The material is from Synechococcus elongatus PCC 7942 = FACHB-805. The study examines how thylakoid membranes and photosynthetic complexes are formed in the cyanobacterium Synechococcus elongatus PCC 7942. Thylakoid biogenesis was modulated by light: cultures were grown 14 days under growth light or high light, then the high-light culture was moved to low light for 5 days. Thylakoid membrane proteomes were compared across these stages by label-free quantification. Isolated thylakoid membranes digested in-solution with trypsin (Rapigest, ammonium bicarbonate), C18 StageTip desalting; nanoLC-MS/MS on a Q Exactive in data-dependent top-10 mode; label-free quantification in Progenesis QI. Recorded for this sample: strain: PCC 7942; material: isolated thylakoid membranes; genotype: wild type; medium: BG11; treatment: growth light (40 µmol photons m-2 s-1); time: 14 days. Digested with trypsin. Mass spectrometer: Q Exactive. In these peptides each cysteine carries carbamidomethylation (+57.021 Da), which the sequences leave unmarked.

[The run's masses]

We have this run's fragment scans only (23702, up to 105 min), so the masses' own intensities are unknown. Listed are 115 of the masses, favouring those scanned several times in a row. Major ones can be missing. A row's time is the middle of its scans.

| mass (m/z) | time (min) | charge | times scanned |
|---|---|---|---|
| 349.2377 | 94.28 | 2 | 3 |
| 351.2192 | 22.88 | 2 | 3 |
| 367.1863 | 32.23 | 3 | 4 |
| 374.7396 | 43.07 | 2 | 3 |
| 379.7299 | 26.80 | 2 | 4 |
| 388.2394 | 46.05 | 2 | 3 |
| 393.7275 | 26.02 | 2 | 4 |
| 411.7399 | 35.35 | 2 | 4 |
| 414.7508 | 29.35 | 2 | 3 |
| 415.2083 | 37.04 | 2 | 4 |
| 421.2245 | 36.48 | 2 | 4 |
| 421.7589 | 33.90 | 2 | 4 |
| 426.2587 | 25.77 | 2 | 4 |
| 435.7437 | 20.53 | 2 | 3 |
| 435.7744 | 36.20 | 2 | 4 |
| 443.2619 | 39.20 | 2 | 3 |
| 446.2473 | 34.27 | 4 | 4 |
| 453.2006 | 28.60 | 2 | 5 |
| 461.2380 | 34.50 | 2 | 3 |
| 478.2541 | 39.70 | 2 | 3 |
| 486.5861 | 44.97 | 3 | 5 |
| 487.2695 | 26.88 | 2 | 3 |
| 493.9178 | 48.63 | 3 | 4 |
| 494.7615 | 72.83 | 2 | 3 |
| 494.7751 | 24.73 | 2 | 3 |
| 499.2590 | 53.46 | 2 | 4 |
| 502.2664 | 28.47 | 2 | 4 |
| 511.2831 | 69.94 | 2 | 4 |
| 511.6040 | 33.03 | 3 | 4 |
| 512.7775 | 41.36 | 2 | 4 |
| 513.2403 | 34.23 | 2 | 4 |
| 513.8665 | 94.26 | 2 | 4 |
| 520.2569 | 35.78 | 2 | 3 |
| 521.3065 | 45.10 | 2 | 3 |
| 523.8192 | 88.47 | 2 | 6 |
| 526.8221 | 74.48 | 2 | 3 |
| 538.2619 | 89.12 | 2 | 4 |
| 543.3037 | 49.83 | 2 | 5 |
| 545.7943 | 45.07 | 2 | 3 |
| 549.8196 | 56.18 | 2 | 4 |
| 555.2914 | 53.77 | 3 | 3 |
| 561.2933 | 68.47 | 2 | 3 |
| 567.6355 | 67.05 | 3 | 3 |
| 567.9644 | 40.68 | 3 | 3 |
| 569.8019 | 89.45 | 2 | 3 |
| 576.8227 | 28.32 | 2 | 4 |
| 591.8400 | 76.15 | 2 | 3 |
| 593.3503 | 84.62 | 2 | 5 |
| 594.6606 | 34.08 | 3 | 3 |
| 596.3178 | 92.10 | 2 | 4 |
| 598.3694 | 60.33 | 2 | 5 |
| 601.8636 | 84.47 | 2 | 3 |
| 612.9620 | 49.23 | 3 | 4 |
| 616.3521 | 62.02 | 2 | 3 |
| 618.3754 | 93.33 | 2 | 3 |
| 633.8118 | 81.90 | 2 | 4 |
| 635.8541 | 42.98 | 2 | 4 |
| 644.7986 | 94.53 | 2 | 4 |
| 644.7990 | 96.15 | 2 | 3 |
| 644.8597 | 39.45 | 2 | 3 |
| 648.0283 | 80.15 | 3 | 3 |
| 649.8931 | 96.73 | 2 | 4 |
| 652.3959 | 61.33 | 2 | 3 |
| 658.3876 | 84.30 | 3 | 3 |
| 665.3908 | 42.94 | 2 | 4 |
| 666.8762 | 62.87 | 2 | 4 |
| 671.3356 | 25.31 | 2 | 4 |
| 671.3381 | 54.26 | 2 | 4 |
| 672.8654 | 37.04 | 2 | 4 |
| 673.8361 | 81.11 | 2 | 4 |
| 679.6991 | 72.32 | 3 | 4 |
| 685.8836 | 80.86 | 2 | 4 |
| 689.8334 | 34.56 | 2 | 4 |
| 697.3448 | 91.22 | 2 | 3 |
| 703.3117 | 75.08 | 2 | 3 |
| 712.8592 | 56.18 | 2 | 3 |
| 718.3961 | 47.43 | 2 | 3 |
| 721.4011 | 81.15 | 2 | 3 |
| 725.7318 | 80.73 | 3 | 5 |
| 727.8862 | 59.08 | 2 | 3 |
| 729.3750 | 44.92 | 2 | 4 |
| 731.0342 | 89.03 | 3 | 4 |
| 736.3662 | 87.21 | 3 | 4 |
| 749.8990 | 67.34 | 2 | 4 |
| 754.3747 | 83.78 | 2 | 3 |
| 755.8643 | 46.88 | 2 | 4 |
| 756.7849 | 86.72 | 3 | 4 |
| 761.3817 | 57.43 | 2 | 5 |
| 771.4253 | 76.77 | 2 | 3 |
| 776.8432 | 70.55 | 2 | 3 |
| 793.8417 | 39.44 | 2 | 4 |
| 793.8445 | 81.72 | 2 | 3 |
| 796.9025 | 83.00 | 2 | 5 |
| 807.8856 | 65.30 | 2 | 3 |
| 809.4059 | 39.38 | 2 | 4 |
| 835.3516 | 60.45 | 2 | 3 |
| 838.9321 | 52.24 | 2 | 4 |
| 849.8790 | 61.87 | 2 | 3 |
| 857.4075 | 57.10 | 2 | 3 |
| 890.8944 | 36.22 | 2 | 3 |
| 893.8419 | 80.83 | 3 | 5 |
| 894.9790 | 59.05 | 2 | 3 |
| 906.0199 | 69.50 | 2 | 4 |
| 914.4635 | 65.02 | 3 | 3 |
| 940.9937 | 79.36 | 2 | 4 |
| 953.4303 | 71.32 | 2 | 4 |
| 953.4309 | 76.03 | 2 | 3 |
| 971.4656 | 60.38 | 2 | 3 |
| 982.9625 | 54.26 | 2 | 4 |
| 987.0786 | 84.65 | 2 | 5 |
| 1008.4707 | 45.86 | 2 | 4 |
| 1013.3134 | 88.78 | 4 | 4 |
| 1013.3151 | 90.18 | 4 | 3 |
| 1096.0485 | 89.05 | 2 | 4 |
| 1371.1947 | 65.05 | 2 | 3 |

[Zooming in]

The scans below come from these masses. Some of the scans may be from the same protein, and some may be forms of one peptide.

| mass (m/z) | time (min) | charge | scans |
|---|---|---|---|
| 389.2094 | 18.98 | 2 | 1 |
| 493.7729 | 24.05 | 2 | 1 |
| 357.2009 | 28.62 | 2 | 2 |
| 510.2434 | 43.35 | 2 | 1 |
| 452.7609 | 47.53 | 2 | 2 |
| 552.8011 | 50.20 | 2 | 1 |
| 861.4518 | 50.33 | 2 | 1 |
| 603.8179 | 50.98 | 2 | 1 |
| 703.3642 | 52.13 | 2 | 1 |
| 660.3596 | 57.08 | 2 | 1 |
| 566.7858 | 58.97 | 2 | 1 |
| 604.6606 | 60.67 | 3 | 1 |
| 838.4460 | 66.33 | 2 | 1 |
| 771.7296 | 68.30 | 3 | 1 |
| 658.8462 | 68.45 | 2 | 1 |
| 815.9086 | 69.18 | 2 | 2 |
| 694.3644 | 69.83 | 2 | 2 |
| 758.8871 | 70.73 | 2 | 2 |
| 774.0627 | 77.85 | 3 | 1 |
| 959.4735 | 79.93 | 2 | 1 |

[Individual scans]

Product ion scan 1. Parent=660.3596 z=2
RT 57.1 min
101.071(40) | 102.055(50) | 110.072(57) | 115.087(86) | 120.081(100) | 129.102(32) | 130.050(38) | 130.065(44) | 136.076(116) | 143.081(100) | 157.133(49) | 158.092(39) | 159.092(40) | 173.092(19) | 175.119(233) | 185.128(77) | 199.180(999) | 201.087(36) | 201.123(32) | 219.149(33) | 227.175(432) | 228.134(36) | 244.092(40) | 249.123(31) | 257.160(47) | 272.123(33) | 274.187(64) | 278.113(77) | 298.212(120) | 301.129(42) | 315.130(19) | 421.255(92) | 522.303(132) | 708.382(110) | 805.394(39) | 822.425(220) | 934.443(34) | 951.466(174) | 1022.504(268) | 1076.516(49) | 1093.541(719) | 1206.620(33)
Ion assignments:
175.119,y1+ +R
274.187,y2+ +V
421.255,y3+ +F
522.303,y4+ +T
708.382,y5+ +W
822.425,y6+ +N
951.466,y7+ +E
1022.504,y8+ +A
1093.541,y9+ +A
1206.620,y10+ +I
227.175,b2+ +LI
298.212,b3+ +A
158.092,y1-NH3+
257.160,y2-NH3+
805.394,y6-NH3+
934.443,y7-NH3+
1076.516,y9-NH3+
199.180,a2+
115.087,int AA-CO
143.081,int AA
157.133,int IA-CO
173.092,int AE-CO
185.128,int IA
201.087,int AE
244.092,int EN
249.123,int TF
272.123,int AAE
301.129,int NW
315.130,int AEN
102.055,imm. E
120.081,imm. F
159.092,imm. W
Possible identities:
1. LIAAENWTFVR, 99%
Protein: Photosystem II protein PsbQ (Synpcc7942_1678, Q31ML1)

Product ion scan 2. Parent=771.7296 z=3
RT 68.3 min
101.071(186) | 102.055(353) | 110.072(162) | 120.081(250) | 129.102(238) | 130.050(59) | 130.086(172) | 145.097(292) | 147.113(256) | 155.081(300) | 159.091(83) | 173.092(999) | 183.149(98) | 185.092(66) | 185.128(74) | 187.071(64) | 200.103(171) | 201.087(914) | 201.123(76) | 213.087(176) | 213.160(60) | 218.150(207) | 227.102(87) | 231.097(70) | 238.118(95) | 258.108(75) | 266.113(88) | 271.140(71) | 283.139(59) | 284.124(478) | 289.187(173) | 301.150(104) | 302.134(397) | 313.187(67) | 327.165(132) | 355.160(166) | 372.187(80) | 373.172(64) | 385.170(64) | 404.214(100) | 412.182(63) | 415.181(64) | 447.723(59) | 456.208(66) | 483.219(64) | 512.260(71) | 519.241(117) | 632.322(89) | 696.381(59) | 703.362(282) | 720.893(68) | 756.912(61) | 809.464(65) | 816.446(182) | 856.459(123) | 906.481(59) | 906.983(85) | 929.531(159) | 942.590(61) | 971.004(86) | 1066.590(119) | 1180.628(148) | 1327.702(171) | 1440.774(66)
Ion assignments:
147.113,y1+ +K
218.150,y2+ +A
289.187,y3+ +A
145.097,y3++
404.214,y4+ +D
519.241,y5+ +D
632.322,y6+ +L
703.362,y7+ +A
816.446,y8+ +I
929.531,y9+ +L
1066.590,y10+ +H
1180.628,y11+ +N
1327.702,y12+ +F
1440.774,y13+ +L
720.893,y13++
906.481,y17++
971.004,y18++ +E
201.087,b2+ +AE
302.134,b3+ +T
373.172,b4+ +A
129.102,y1-H2O+
130.086,y1-NH3+
201.123,y2-NH3+
284.124,b3-H2O+
355.160,b4-H2O+
173.092,a2+
185.128,int AL
187.071,int DA
200.103,int AQ
213.087,int ET-H2O
231.097,int ET
258.108,int DAA
271.140,int AQA
283.139,int TAQ-H2O
301.150,int TAQ
313.187,int QAL
372.187,int TAQA
415.181,int ALDD
512.260,int LFNH
101.071,imm. Q
102.055,imm. E
110.072,imm. H
120.081,imm. F
906.983,y17++ 13C
Possible identities:
1. AETAETAQALFNHLIALDDAAK, 99%
Protein: Photosystem II protein PsbQ (Synpcc7942_1678, Q31ML1)

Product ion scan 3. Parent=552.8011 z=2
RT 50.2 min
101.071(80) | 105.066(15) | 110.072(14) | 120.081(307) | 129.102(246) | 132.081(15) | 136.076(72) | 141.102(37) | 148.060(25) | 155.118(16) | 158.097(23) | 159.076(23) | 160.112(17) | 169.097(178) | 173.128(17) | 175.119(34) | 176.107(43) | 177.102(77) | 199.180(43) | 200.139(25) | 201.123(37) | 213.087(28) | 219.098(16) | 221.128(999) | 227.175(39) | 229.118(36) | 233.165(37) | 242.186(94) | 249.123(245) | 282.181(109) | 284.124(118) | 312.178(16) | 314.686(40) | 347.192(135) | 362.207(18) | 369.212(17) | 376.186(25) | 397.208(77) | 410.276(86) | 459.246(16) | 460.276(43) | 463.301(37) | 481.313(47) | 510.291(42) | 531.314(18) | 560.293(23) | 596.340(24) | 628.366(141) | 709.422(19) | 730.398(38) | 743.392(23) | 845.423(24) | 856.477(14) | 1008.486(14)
Ion assignments:
148.060,y1+ +E
219.098,y2+ +A
347.192,y3+ +K
460.276,y4+ +L
531.314,y5+ +A
628.366,y6+ +P
314.686,y6++
743.392,y7+ +D
856.477,y8+ +L
249.123,b2+ +TF
362.207,b3+ +L
221.128,a2+
141.102,int PA-CO
169.097,int PA
200.139,int KA
201.123,int LD-CO
213.087,int DP
229.118,int LD
242.186,int LK
282.181,int PAL
284.124,int DPA
376.186,int FLD
397.208,int LDPA
410.276,int PALK
481.313,int PALKA
120.081,imm. F
Possible identities:
1. TFLDPALKAE, 99%
Protein: Photosystem II protein PsbQ (Synpcc7942_1678, Q31ML1)

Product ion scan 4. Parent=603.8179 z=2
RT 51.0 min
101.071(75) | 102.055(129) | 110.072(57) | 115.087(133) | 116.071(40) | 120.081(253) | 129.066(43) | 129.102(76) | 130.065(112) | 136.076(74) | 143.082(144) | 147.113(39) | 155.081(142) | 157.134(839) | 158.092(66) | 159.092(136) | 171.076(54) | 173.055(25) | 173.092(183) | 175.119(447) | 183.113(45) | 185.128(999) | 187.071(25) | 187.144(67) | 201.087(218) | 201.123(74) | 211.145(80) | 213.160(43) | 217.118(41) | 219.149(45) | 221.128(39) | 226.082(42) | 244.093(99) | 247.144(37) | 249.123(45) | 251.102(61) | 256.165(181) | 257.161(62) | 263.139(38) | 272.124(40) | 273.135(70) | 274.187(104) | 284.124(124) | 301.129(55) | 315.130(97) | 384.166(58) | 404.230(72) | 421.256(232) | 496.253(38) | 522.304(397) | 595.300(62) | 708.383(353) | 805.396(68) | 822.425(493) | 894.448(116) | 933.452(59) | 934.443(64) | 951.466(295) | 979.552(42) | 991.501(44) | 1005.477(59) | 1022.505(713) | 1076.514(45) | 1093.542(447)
Against scan 1, the neutral mass is about 113.08 Da lighter. The peaks in common include scan 1's y2+, y3+, y4+, y5+, y6+, y7+, y8+ and y9+. Moved by the same mass: that scan's b3+ to 185.128 (b2+ here).
Ion assignments:
175.119,y1+ +R
274.187,y2+ +V
421.256,y3+ +F
522.304,y4+ +T
708.383,y5+ +W
822.425,y6+ +N
951.466,y7+ +E
1022.505,y8+ +A
1093.542,y9+ +A
185.128,b2+ +IA
256.165,b3+ +A
933.452,b8+
158.092,y1-NH3+
257.161,y2-NH3+
404.230,y3-NH3+
805.396,y6-NH3+
934.443,y7-NH3+
1005.477,y8-NH3+
1076.514,y9-NH3+
157.134,a2+
595.300,p-NH3++
115.087,int AA-CO
143.082,int AA
173.092,int AE-CO
201.087,int AE
219.149,int FV-CO
221.128,int TF-CO
226.082,int EN-H2O
244.093,int EN
247.144,int FV
249.123,int TF
272.124,int AAE
273.135,int NW-CO
301.129,int NW
315.130,int AEN
102.055,imm. E
120.081,imm. F
159.092,imm. W
Possible identities:
1. IAAENWTFVR, 99%
Protein: Photosystem II protein PsbQ (Synpcc7942_1678, Q31ML1)

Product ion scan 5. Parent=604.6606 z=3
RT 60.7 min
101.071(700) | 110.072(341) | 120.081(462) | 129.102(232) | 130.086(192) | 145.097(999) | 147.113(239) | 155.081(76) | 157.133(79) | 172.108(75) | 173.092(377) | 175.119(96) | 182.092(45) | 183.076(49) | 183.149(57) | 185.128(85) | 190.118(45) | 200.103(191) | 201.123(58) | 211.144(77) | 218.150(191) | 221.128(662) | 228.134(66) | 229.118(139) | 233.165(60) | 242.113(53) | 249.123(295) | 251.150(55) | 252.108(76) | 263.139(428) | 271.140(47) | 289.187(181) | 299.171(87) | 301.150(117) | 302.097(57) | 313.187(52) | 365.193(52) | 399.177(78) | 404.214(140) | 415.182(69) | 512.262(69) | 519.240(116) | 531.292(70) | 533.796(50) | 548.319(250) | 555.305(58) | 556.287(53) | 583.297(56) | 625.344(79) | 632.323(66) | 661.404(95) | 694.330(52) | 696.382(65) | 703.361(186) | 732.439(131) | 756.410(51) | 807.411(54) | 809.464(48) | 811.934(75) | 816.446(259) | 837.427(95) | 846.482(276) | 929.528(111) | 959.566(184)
Relative to scan 2, this peptide measures about 501.21 Da lighter. The peaks in common include scan 2's y3+, y3++, y4+, y5+, y6+, y7+, y8+ and y9+.
Ion assignments:
147.113,y1+ +K
218.150,y2+ +A
289.187,y3+ +A
145.097,y3++
404.214,y4+ +D
519.240,y5+ +D
632.323,y6+ +L
703.361,y7+ +A
816.446,y8+ +I
929.528,y9+ +L
533.796,y10++ +H
756.410,y14++
173.092,b2+ +TA
301.150,b3+ +Q
555.305,b10++
129.102,y1-H2O+
130.086,y1-NH3+
201.123,y2-NH3+
811.934,y15-NH3++
155.081,b2-H2O+
157.133,int AL-CO
172.108,int AQ-CO
185.128,int AL
200.103,int AQ
229.118,int LD
251.150,int HL
252.108,int NH
271.140,int AQA
302.097,int DDA
313.187,int QAL
365.193,int NHL
399.177,int FNH
415.182,int ALDD
512.262,int LFNH
101.071,imm. Q
110.072,imm. H
120.081,imm. F
Possible identities:
1. TAQALFNHLIALDDAAK, 99%
Protein: Photosystem II protein PsbQ (Synpcc7942_1678, Q31ML1)

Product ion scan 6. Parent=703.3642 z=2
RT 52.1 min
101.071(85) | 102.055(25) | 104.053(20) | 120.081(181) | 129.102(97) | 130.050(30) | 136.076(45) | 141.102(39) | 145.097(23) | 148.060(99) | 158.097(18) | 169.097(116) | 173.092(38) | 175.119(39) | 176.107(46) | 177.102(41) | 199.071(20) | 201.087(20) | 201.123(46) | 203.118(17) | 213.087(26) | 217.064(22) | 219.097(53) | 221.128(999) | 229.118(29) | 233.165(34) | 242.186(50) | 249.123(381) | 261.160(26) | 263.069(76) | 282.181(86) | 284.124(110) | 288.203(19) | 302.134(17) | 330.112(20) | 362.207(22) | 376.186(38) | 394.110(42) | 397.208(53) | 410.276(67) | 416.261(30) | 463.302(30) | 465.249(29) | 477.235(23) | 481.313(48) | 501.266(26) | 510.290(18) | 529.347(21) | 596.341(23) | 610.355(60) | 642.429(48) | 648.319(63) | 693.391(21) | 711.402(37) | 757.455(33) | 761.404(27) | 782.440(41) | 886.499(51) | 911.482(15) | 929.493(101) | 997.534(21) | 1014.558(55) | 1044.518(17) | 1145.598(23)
Against scan 3, the neutral mass is about 301.13 Da heavier. The peaks in common include that scan's b2+, b3+, y1+ and y2+. Moved by the same mass, divided by the ion's charge: scan 3's y3+ to 648.319 (y6+ here), y4+ to 761.404 (y7+ here), y6+ to 929.493 (y9+ here), y6++ to 465.249 (y9++ here), y7+ to 1044.518 (y10+ here).
Ion assignments:
148.060,y1+ +E
219.097,y2+ +A
648.319,y6+
761.404,y7+ +L
929.493,y9+ +PA
465.249,y9++
1044.518,y10+ +D
249.123,b2+ +TF
362.207,b3+ +L
477.235,b4+ +D
886.499,b8+
130.050,y1-H2O+
201.087,y2-H2O+
302.134,y3-H2O+
911.482,y9-H2O+
221.128,a2+
141.102,int PA-CO
145.097,int TA-CO
169.097,int PA
173.092,int TA
201.123,int LD-CO
213.087,int DP
229.118,int LD
233.165,int FL-CO
242.186,int LK
261.160,int FL
282.181,int PAL
284.124,int DPA
376.186,int FLD
397.208,int LDPA
410.276,int PALK
481.313,int PALKA
610.355,int PALKAE
102.055,imm. E
120.081,imm. F
Possible identities:
1. TFLDPALKAETAE, 99%
Protein: Photosystem II protein PsbQ (Synpcc7942_1678, Q31ML1)

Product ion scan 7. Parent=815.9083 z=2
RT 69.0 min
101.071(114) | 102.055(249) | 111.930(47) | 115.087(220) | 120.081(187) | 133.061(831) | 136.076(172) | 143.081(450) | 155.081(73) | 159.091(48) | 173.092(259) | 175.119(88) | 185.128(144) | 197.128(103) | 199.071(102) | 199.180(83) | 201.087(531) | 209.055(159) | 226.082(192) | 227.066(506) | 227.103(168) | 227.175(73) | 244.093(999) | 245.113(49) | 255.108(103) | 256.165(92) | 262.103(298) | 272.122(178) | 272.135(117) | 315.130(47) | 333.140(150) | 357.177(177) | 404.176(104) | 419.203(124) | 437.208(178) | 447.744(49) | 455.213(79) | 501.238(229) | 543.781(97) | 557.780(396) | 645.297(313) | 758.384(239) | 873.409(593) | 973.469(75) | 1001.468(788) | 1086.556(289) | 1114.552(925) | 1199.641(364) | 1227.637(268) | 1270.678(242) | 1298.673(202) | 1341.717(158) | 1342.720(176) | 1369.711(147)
Ion assignments:
133.061,y1+ +N
262.103,y2+ +E
333.140,y3+ +A
404.176,y4+ +A
272.135,b2+ +DR
419.203,b3+ +F
645.297,b5+ +PE
758.384,b6+ +L
873.409,b7+ +D
437.208,b7++
1001.468,b8+ +Q
501.238,b8++
1114.552,b9+ +L
557.780,b9++
1227.637,b10+ +I
1298.673,b11+ +A
1369.711,b12+ +A
244.093,y2-H2O+
315.130,y3-H2O+
255.108,b2-NH3+
973.469,a8+
1086.556,a9+
1199.641,a10+
1270.678,a11+
1341.717,a12+
115.087,int AA-CO
143.081,int AA
173.092,int AE-CO
185.128,int IA
199.180,int LI-CO
201.087,int AE
227.103,int PE
227.175,int LI
256.165,int IAA
272.122,int AAE
357.177,int LDQ
455.213,int PELD
101.071,imm. Q
102.055,imm. E
120.081,imm. F
1342.720,a12+ 13C
Possible identities:
1. DRFPELDQLIAAEN, 99%
Protein: Photosystem II protein PsbQ (Synpcc7942_1678, Q31ML1)

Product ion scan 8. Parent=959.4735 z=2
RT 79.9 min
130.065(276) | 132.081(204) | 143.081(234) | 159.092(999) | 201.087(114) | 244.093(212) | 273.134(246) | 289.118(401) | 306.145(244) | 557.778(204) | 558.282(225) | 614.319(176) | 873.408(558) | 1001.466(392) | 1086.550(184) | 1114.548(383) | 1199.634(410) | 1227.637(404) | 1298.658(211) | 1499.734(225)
Against scan 7, this peptide measures about 287.13 Da heavier. Recurring here: that scan's b7+, b8+, b9+, b9++, b10+ and b11+.
Ion assignments:
306.145,y2+ +WT
1499.734,y13+
873.408,b7+
1001.466,b8+ +Q
1114.548,b9+ +L
557.778,b9++
1227.637,b10+ +I
614.319,b10++
1298.658,b11+ +A
1086.550,a9+
1199.634,a10+
143.081,int AA
201.087,int AE
244.093,int DQ
159.092,imm. W
558.282,b9++ 13C
Possible identities:
1. DRFPELDQLIAAENWT, 90%
Protein: Photosystem II protein PsbQ (Synpcc7942_1678, Q31ML1)

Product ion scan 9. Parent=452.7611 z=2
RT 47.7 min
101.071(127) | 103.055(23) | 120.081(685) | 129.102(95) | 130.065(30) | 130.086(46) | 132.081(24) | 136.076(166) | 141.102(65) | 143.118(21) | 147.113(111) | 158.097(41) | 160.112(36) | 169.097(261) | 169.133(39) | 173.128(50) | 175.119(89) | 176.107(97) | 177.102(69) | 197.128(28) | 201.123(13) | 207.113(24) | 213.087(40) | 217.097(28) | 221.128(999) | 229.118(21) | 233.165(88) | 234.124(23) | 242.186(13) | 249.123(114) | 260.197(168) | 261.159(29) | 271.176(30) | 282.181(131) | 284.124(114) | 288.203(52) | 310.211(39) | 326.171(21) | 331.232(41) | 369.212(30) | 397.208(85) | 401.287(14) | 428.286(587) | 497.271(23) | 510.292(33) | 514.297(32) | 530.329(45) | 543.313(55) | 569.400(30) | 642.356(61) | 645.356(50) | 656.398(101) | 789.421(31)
Relative to scan 3, this peptide measures about 200.08 Da lighter. Recurring here: scan 3's b2+. Shifted by that mass: scan 3's y3+ to 147.113 (y1+ here), y4+ to 260.197 (y2+ here), y5+ to 331.232 (y3+ here), y6+ to 428.286 (y4+ here), y7+ to 543.313 (y5+ here).
Ion assignments:
147.113,y1+ +K
260.197,y2+ +L
331.232,y3+ +A
428.286,y4+ +P
543.313,y5+ +D
656.398,y6+ +L
249.123,b2+ +TF
129.102,y1-H2O+
130.086,y1-NH3+
242.186,y2-H2O+
221.128,a2+
141.102,int PA-CO
169.097,int PA
201.123,int LD-CO
213.087,int DP
229.118,int LD
233.165,int FL-CO
261.159,int FL
282.181,int PAL
284.124,int DPA
326.171,int LDP
397.208,int LDPA
120.081,imm. F
Possible identities:
1. TFLDPALK, 99%
Protein: Photosystem II protein PsbQ (Synpcc7942_1678, Q31ML1)

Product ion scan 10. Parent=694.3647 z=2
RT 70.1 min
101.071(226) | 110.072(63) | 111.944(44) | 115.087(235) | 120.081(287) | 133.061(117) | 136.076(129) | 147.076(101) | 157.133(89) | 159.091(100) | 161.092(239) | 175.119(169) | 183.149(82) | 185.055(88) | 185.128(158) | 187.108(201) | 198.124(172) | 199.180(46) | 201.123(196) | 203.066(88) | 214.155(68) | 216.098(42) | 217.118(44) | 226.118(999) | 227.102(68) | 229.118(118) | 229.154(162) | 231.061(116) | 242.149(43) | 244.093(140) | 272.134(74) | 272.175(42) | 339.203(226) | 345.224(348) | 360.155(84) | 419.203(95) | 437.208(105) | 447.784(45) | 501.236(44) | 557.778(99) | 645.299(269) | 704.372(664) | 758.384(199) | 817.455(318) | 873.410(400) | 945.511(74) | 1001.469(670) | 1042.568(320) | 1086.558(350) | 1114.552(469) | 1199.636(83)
Compared with scan 7, this peptide measures about 243.09 Da lighter. Shared peaks include that scan's b5+, b6+, b7+, b7++, b8+, b8++, b9+ and b9++. Moved by the same mass: scan 7's y4+ to 161.092 (y2+ here).
Ion assignments:
161.092,y2+ +AA
272.134,b2+ +DR
419.203,b3+ +F
645.299,b5+ +PE
758.384,b6+ +L
873.410,b7+ +D
437.208,b7++
1001.469,b8+ +Q
501.236,b8++
1114.552,b9+ +L
557.778,b9++
1086.558,a9+
101.071,imm. Q
120.081,imm. F
Possible identities:
1. DRFPELDQLIAA, 99%
Protein: Photosystem II protein PsbQ (Synpcc7942_1678, Q31ML1)

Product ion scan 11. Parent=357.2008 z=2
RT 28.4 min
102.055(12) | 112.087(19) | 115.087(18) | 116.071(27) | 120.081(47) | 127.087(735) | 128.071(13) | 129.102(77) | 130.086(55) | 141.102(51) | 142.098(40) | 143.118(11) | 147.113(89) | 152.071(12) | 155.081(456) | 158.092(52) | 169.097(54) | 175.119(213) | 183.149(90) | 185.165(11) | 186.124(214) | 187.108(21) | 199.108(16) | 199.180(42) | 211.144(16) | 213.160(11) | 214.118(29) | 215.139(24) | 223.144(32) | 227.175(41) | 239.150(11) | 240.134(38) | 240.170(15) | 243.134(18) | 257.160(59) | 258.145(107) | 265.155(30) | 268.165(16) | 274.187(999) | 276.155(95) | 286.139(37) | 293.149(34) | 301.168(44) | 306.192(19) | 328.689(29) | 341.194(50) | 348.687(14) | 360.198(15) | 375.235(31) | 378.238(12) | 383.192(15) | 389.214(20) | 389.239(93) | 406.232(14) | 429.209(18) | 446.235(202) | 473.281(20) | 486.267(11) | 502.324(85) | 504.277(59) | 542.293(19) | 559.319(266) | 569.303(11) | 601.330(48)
Ion assignments:
175.119,y1+ +R
274.187,y2+ +V
389.214,y3+ +D
446.235,y4+ +G
559.319,y5+ +L
328.689,y6++ +P
155.081,b2+ +GP
268.165,b3+ +L
158.092,y1-NH3+
257.160,y2-NH3+
429.209,y4-NH3+
542.293,y5-NH3+
127.087,a2+
240.170,a3+
348.687,p-NH3++
183.149,int PL-CO
211.144,int PL
286.139,int LGD
383.192,int PLGD
112.087,imm. R-NH3
Possible identities:
1. GPLGDVR, 99%
Protein: Photosystem II protein PsbQ (Synpcc7942_1678, Q31ML1)

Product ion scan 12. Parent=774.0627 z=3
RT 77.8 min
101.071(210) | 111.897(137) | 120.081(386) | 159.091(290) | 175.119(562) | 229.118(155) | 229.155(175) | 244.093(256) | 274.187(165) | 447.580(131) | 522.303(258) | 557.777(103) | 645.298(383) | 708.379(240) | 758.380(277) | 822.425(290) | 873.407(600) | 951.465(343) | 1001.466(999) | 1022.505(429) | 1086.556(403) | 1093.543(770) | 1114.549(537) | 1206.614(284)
Against scan 8, the neutral mass is about 402.23 Da heavier. Recurring here: scan 8's b7+, b8+, b9+ and b9++. Shifted by that mass: scan 8's y2+ to 708.379 (y5+ here).
Ion assignments:
175.119,y1+ +R
274.187,y2+ +V
522.303,y4+ +TF
708.379,y5+ +W
822.425,y6+ +N
951.465,y7+ +E
1022.505,y8+ +A
1093.543,y9+ +A
1206.614,y10+ +I
645.298,b5+
758.380,b6+ +L
873.407,b7+ +D
1001.466,b8+ +Q
1114.549,b9+ +L
557.777,b9++
1086.556,a9+
229.118,int LD
244.093,int DQ
101.071,imm. Q
120.081,imm. F
159.091,imm. W
Possible identities:
1. DRFPELDQLIAAENWTFVR, 99%
Protein: Photosystem II protein PsbQ (Synpcc7942_1678, Q31ML1)

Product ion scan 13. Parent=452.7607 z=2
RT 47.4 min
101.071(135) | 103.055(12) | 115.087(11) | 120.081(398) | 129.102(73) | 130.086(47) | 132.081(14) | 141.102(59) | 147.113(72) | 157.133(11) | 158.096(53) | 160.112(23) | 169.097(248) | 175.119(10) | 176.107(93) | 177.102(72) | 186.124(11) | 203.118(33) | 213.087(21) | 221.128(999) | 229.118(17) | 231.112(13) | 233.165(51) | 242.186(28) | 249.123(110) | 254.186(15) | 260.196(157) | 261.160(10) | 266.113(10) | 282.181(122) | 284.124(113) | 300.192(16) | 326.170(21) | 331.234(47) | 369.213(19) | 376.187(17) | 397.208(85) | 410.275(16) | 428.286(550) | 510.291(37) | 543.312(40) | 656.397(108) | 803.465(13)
Same precursor as scan 9 and at about the same time. The peaks in common include that scan's b2+, y1+, y2+, y3+, y4+, y5+ and y6+.
Ion assignments:
147.113,y1+ +K
260.196,y2+ +L
331.234,y3+ +A
428.286,y4+ +P
543.312,y5+ +D
656.397,y6+ +L
803.465,y7+ +F
249.123,b2+ +TF
129.102,y1-H2O+
130.086,y1-NH3+
242.186,y2-H2O+
410.275,y4-H2O+
231.112,b2-H2O+
221.128,a2+
141.102,int PA-CO
169.097,int PA
213.087,int DP
229.118,int LD
233.165,int FL-CO
261.160,int FL
282.181,int PAL
284.124,int DPA
326.170,int LDP
376.187,int FLD
397.208,int LDPA
120.081,imm. F
Possible identities:
1. TFLDPALK, 99%
Protein: Photosystem II protein PsbQ (Synpcc7942_1678, Q31ML1)

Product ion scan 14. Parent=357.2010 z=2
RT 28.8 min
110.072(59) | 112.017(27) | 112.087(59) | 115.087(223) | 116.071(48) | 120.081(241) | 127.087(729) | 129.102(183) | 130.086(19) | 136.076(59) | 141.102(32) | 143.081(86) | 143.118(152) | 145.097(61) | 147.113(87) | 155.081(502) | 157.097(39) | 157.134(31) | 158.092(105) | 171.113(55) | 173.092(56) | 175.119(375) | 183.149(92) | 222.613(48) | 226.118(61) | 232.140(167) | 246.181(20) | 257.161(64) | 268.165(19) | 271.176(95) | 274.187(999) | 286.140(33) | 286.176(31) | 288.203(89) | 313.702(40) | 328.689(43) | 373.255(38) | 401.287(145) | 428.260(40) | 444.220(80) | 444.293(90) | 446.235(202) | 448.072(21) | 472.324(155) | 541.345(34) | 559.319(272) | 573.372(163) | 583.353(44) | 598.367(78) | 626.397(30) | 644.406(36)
The same precursor as scan 11 and at about the same time. The peaks in common include that scan's b2+, b3+, y1+, y2+, y4+, y5+ and y6++.
Ion assignments:
175.119,y1+ +R
274.187,y2+ +V
446.235,y4+ +GD
559.319,y5+ +L
328.689,y6++ +P
155.081,b2+ +GP
268.165,b3+ +L
158.092,y1-NH3+
257.161,y2-NH3+
127.087,a2+
143.118,int LG-CO
171.113,int LG
286.140,int LGD
112.087,imm. R-NH3
Possible identities:
1. GPLGDVR, 95%
Protein: Photosystem II protein PsbQ (Synpcc7942_1678, Q31ML1)

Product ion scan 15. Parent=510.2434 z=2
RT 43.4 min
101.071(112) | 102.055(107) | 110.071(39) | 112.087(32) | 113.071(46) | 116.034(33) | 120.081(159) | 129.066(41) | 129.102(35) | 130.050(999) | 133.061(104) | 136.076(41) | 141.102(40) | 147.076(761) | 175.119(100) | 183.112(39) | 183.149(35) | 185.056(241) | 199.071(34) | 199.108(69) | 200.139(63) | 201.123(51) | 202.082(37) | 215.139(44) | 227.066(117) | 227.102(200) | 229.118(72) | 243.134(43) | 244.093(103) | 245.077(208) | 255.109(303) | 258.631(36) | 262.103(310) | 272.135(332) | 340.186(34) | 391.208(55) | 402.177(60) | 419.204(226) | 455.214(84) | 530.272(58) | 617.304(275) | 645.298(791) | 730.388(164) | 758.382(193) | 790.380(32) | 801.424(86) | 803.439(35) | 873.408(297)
Compared with scan 10, the neutral mass is about 368.24 Da lighter. The peaks in common include that scan's b2+, b3+, b5+, b6+ and b7+.
Ion assignments:
147.076,y1+ +Q
262.103,y2+ +D
272.135,b2+ +DR
419.204,b3+ +F
258.631,b4++ +P
645.298,b5+ +E
758.382,b6+ +L
873.408,b7+ +D
129.066,y1-H2O+
130.050,y1-NH3+
244.093,y2-H2O+
245.077,y2-NH3+
255.109,b2-NH3+
402.177,b3-NH3+
391.208,a3+
617.304,a5+
730.388,a6+
199.108,int PE-CO
201.123,int LD-CO
215.139,int EL-CO
227.102,int PE
229.118,int LD
243.134,int EL
340.186,int PEL
455.214,int PELD
530.272,int RFPE
101.071,imm. Q
102.055,imm. E
112.087,imm. R-NH3
120.081,imm. F
Possible identities:
1. DRFPELDQ, 99%
Protein: Photosystem II protein PsbQ (Synpcc7942_1678, Q31ML1)

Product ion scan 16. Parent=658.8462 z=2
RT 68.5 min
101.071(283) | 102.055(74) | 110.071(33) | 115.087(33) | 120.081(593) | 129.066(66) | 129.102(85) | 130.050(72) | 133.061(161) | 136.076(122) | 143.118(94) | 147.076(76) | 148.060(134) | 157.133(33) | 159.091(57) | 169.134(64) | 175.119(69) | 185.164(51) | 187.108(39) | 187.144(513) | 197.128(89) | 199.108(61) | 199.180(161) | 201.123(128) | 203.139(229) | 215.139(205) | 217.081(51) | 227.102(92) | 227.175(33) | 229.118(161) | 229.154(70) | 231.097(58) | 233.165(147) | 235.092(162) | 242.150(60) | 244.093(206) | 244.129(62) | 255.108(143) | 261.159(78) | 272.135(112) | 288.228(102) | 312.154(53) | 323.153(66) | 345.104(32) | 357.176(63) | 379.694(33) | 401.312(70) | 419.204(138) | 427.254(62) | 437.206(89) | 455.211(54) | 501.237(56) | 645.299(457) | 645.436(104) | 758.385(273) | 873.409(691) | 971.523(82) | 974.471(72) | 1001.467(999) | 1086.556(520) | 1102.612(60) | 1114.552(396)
Against scan 10, the neutral mass is about 71.04 Da lighter. Shared peaks include that scan's b3+, b5+, b6+, b7+, b7++, b8+, b8++ and b9+.
Ion assignments:
203.139,y2+ +IA
272.135,b2+ +DR
419.204,b3+ +F
645.299,b5+ +PE
323.153,b5++
758.385,b6+ +L
379.694,b6++
873.409,b7+ +D
437.206,b7++
1001.467,b8+ +Q
501.237,b8++
1114.552,b9+ +L
427.254,y4-NH3+
255.108,b2-NH3+
1086.556,a9+
199.108,int PE-CO
199.180,int LI-CO
201.123,int LD-CO
227.102,int PE
227.175,int LI
229.118,int LD
242.150,int QL
244.093,int DQ
357.176,int LDQ
455.211,int PELD
101.071,imm. Q
102.055,imm. E
120.081,imm. F
Possible identities:
1. DRFPELDQLIA, 99%
Protein: Photosystem II protein PsbQ (Synpcc7942_1678, Q31ML1)

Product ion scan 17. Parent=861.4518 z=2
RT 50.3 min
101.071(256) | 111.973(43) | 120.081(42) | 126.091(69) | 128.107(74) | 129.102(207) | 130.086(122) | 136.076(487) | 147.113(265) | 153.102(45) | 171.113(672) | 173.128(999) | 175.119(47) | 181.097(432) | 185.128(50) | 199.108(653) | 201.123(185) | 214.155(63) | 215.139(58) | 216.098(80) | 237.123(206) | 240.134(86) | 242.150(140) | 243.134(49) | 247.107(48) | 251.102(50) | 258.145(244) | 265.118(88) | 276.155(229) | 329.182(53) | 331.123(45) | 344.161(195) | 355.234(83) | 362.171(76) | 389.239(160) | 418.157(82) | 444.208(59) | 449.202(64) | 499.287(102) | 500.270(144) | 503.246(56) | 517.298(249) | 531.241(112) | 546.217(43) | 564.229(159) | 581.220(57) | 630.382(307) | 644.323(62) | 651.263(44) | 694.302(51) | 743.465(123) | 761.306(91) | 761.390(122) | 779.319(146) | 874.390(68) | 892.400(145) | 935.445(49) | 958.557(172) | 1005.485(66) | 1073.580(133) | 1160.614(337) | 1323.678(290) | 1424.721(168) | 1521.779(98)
Ion assignments:
147.113,y1+ +K
276.155,y2+ +E
389.239,y3+ +I
517.298,y4+ +Q
630.382,y5+ +L
743.465,y6+ +I
958.557,y8+ +SQ
1073.580,y9+ +D
1160.614,y10+ +S
1323.678,y11+ +Y
1424.721,y12+ +T
1521.779,y13+ +P
761.390,y13++
201.123,b2+ +TV
129.102,y1-H2O+
130.086,y1-NH3+
258.145,y2-H2O+
499.287,y4-H2O+
500.270,y4-NH3+
173.128,a2+
171.113,int PT-CO
181.097,int PT-H2O
199.108,int PT
214.155,int QI-CO
215.139,int IE-CO
216.098,int SQ
237.123,int TY-CO
242.150,int QI
243.134,int IE
247.107,int TY-H2O
251.102,int YS
265.118,int TY
329.182,int SQI
331.123,int DSQ
344.161,int PTY-H2O
355.234,int QIL
362.171,int PTY
418.157,int SDSQ
444.208,int DSQI
449.202,int PTYS
564.229,int PTYSD
651.263,int PTYSDS
101.071,imm. Q
136.076,imm. Y
Possible identities:
1. TVPTYSDSQILQIEK, 99%
Protein: Photosystem II protein PsbQ (Synpcc7942_1678, Q31ML1)

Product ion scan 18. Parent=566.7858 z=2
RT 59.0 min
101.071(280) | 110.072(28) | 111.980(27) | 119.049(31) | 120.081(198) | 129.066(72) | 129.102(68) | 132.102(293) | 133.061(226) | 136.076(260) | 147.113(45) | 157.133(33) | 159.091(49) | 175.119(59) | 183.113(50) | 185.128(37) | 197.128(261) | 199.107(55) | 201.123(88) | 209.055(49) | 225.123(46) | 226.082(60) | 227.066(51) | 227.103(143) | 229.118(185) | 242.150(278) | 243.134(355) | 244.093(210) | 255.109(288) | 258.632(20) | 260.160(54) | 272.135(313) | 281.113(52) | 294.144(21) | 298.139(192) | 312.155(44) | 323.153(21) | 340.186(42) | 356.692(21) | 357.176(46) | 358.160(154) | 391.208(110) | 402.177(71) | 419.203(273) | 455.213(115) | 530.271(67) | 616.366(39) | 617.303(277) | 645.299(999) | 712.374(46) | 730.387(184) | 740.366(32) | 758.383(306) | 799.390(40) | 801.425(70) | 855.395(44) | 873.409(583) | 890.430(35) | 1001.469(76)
Relative to scan 15, the neutral mass is about 113.08 Da heavier. The peaks in common include scan 15's b2+, b3+, b4++, b5+, b6+ and b7+. Shifted by that mass: scan 15's y1+ to 260.160 (y2+ here).
Ion assignments:
132.102,y1+ +L
260.160,y2+ +Q
272.135,b2+ +DR
419.203,b3+ +F
258.632,b4++ +P
645.299,b5+ +E
323.153,b5++
758.383,b6+ +L
873.409,b7+ +D
1001.469,b8+ +Q
242.150,y2-H2O+
243.134,y2-NH3+
357.176,y3-H2O+
358.160,y3-NH3+
255.109,b2-NH3+
402.177,b3-NH3+
740.366,b6-H2O+
855.395,b7-H2O+
391.208,a3+
617.303,a5+
730.387,a6+
199.107,int PE-CO
201.123,int LD-CO
227.103,int PE
229.118,int LD
244.093,int DQ
340.186,int PEL
455.213,int PELD
530.271,int RFPE
101.071,imm. Q
120.081,imm. F
Possible identities:
1. DRFPELDQL, 99%
Protein: Photosystem II protein PsbQ (Synpcc7942_1678, Q31ML1)

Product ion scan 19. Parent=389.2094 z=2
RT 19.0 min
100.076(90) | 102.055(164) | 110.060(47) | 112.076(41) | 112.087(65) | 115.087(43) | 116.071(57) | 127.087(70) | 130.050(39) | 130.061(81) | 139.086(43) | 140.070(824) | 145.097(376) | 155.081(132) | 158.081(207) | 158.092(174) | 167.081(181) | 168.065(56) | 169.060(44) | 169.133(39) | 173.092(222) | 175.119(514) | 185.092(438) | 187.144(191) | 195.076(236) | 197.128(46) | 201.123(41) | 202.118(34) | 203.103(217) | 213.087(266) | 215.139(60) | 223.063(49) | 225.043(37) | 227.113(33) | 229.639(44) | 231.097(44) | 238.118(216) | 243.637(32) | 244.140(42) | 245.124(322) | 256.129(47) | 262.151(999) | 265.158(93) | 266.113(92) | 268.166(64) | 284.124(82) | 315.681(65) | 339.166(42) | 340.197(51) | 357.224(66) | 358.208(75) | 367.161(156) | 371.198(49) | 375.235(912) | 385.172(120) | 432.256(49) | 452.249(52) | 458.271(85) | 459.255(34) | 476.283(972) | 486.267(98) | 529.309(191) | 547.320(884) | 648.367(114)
Ion assignments:
175.119,y1+ +R
262.151,y2+ +S
375.235,y3+ +L
476.283,y4+ +T
547.320,y5+ +A
648.367,y6+ +T
231.097,b2+ +ET
158.092,y1-NH3+
244.140,y2-H2O+
245.124,y2-NH3+
357.224,y3-H2O+
358.208,y3-NH3+
458.271,y4-H2O+
459.255,y4-NH3+
229.639,y4-H2O++
529.309,y5-H2O+
265.158,y5-H2O++
315.681,y6-H2O++
213.087,b2-H2O+
284.124,b3-H2O+
385.172,b4-H2O+
102.055,a1+
203.103,a2+
145.097,int TA-CO
155.081,int TA-H2O
173.092,int TA
187.144,int TL-CO
197.128,int TL-H2O
201.123,int LS
215.139,int TL
112.087,imm. R-NH3
Possible identities:
1. ETATLSR, 99%
Protein: Photosystem II protein PsbQ (Synpcc7942_1678, Q31ML1)

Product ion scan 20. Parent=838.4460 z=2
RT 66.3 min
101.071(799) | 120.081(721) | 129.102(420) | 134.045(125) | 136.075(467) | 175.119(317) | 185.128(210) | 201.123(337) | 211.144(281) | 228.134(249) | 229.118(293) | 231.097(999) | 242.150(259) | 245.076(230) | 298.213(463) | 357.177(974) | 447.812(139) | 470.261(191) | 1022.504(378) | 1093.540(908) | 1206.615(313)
Relative to scan 1, the neutral mass is about 356.17 Da heavier. Recurring here: scan 1's y1+, y8+, y9+ and y10+.
Ion assignments:
175.119,y1+ +R
1022.504,y8+
1093.540,y9+ +A
1206.615,y10+ +I
229.118,b2+ +LD
357.177,b3+ +Q
470.261,b4+ +L
201.123,a2+
185.128,int IA
242.150,int QL
298.213,int LIA
101.071,imm. Q
120.081,imm. F
Possible identities:
1. LDQLIAAENWTFVR, 90%
Protein: Photosystem II protein PsbQ (Synpcc7942_1678, Q31ML1)

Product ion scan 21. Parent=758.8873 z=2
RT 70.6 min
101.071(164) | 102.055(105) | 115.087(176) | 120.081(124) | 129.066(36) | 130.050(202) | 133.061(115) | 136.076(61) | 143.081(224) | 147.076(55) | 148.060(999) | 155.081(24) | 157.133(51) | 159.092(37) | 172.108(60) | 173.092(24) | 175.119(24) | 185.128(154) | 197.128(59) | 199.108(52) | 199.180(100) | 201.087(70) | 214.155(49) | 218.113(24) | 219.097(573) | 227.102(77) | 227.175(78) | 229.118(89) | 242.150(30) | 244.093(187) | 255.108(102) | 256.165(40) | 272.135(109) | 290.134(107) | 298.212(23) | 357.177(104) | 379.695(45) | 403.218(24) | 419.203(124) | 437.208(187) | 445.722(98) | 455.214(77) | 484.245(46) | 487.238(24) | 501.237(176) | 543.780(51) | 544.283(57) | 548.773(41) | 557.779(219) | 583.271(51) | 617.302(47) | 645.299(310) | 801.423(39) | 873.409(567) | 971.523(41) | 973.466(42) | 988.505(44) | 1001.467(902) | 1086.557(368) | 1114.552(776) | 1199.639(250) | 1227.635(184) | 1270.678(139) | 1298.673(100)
Relative to scan 7, this peptide measures about 114.04 Da lighter. Shared peaks include scan 7's b7+, b7++, b8+, b8++, b9+, b9++, b10+ and b11+. Shifted by that mass: scan 7's y2+ to 148.060 (y1+ here), y3+ to 219.097 (y2+ here), y4+ to 290.134 (y3+ here).
Ion assignments:
148.060,y1+ +E
219.097,y2+ +A
290.134,y3+ +A
403.218,y4+ +I
272.135,b2+ +DR
419.203,b3+ +F
645.299,b5+ +PE
379.695,b6++ +L
873.409,b7+ +D
437.208,b7++
1001.467,b8+ +Q
501.237,b8++
1114.552,b9+ +L
557.779,b9++
1227.635,b10+ +I
1298.673,b11+ +A
130.050,y1-H2O+
201.087,y2-H2O+
255.108,b2-NH3+
548.773,b9-H2O++
617.302,a5+
973.466,a8+
1086.557,a9+
1199.639,a10+
1270.678,a11+
115.087,int AA-CO
143.081,int AA
157.133,int IA-CO
185.128,int IA
199.108,int PE-CO
199.180,int LI-CO
214.155,int QL-CO
227.102,int PE
227.175,int LI
229.118,int LD
242.150,int QL
244.093,int DQ
256.165,int IAA
298.212,int LIA
357.177,int LDQ
455.214,int PELD
583.271,int PELDQ
101.071,imm. Q
102.055,imm. E
120.081,imm. F
Possible identities:
1. DRFPELDQLIAAE, 99%
Protein: Photosystem II protein PsbQ (Synpcc7942_1678, Q31ML1)

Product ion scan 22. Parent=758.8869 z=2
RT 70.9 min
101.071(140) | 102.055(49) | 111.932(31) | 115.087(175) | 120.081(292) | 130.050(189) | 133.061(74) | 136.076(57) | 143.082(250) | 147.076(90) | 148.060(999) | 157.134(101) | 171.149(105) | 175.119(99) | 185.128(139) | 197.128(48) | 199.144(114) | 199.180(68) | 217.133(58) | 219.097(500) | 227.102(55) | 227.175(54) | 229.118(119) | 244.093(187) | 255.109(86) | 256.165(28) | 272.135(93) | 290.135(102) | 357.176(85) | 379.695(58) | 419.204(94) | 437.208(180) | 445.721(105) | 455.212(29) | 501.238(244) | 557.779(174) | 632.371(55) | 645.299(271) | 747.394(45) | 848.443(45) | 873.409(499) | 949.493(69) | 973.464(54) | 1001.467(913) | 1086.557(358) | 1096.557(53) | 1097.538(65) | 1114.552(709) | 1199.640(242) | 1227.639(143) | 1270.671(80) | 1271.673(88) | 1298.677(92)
The same precursor as scan 21 and at about the same time. Recurring here: that scan's b8++, b9+, b9++, b10+, b11+, y1+, y2+ and y3+.
Ion assignments:
148.060,y1+ +E
219.097,y2+ +A
290.135,y3+ +A
272.135,b2+ +DR
419.204,b3+ +F
645.299,b5+ +PE
379.695,b6++ +L
873.409,b7+ +D
437.208,b7++
1001.467,b8+ +Q
501.238,b8++
1114.552,b9+ +L
557.779,b9++
1227.639,b10+ +I
1298.677,b11+ +A
130.050,y1-H2O+
255.109,b2-NH3+
1086.557,a9+
1199.640,a10+
1270.671,a11+
115.087,int AA-CO
143.082,int AA
157.134,int IA-CO
185.128,int IA
199.180,int LI-CO
227.102,int PE
227.175,int LI
229.118,int LD
244.093,int DQ
256.165,int IAA
357.176,int LDQ
455.212,int PELD
101.071,imm. Q
102.055,imm. E
120.081,imm. F
1271.673,a11+ 13C
Possible identities:
1. DRFPELDQLIAAE, 99%
Protein: Photosystem II protein PsbQ (Synpcc7942_1678, Q31ML1)

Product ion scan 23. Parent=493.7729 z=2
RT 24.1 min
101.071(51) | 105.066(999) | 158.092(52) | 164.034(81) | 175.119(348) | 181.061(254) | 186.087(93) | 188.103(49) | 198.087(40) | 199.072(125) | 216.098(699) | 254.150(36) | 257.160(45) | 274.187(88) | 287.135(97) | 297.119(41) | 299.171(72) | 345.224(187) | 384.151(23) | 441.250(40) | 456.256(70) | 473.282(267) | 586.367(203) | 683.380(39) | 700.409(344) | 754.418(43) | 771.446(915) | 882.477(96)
Ion assignments:
175.119,y1+ +R
274.187,y2+ +V
345.224,y3+ +A
473.282,y4+ +Q
586.367,y5+ +L
700.409,y6+ +N
771.446,y7+ +A
216.098,b2+ +SQ
287.135,b3+ +A
158.092,y1-NH3+
257.160,y2-NH3+
456.256,y4-NH3+
683.380,y6-NH3+
754.418,y7-NH3+
882.477,y8-NH3+
198.087,b2-H2O+
199.072,b2-NH3+
384.151,b4-NH3+
188.103,a2+
186.087,int AN
299.171,int ANL
101.071,imm. Q
Possible identities:
1. SQANLQAVR, 99%
Protein: Photosystem II protein PsbQ (Synpcc7942_1678, Q31ML1)

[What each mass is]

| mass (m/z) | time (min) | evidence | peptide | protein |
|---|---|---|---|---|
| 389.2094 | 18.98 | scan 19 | ETATLSR | Photosystem II protein PsbQ (Q31ML1) |
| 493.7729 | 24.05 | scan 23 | SQANLQAVR | Photosystem II protein PsbQ (Q31ML1) |
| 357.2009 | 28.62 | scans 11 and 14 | GPLGDVR | Photosystem II protein PsbQ (Q31ML1) |
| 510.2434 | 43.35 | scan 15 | DRFPELDQ | Photosystem II protein PsbQ (Q31ML1) |
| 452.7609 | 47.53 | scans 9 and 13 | TFLDPALK | Photosystem II protein PsbQ (Q31ML1) |
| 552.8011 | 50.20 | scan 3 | TFLDPALKAE | Photosystem II protein PsbQ (Q31ML1) |
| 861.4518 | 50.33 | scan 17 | TVPTYSDSQILQIEK | Photosystem II protein PsbQ (Q31ML1) |
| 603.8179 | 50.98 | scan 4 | IAAENWTFVR | Photosystem II protein PsbQ (Q31ML1) |
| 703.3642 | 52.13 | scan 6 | TFLDPALKAETAE | Photosystem II protein PsbQ (Q31ML1) |
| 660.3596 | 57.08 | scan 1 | LIAAENWTFVR | Photosystem II protein PsbQ (Q31ML1) |
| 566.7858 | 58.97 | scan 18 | DRFPELDQL | Photosystem II protein PsbQ (Q31ML1) |
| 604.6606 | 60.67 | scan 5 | TAQALFNHLIALDDAAK | Photosystem II protein PsbQ (Q31ML1) |
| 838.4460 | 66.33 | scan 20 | LDQLIAAENWTFVR | Photosystem II protein PsbQ (Q31ML1) |
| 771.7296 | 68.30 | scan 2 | AETAETAQALFNHLIALDDAAK | Photosystem II protein PsbQ (Q31ML1) |
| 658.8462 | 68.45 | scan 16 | DRFPELDQLIA | Photosystem II protein PsbQ (Q31ML1) |
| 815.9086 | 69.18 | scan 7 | DRFPELDQLIAAEN | Photosystem II protein PsbQ (Q31ML1) |
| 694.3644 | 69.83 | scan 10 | DRFPELDQLIAA | Photosystem II protein PsbQ (Q31ML1) |
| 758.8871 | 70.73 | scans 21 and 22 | DRFPELDQLIAAE | Photosystem II protein PsbQ (Q31ML1) |
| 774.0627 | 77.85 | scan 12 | DRFPELDQLIAAENWTFVR | Photosystem II protein PsbQ (Q31ML1) |
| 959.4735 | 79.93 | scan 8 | DRFPELDQLIAAENWT | Photosystem II protein PsbQ (Q31ML1) |

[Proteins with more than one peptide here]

- Scans 1, 2, 3, 4, 5, 6, 7, 8, 9, 10, 11, 12, 13, 14, 15, 16, 17, 18, 19, 20, 21, 22 and 23: 20 peptides of Photosystem II protein PsbQ (Synpcc7942_1678, Q31ML1). These scans cover residues 61-103, 108-114 and 116-152 of its 180 residues.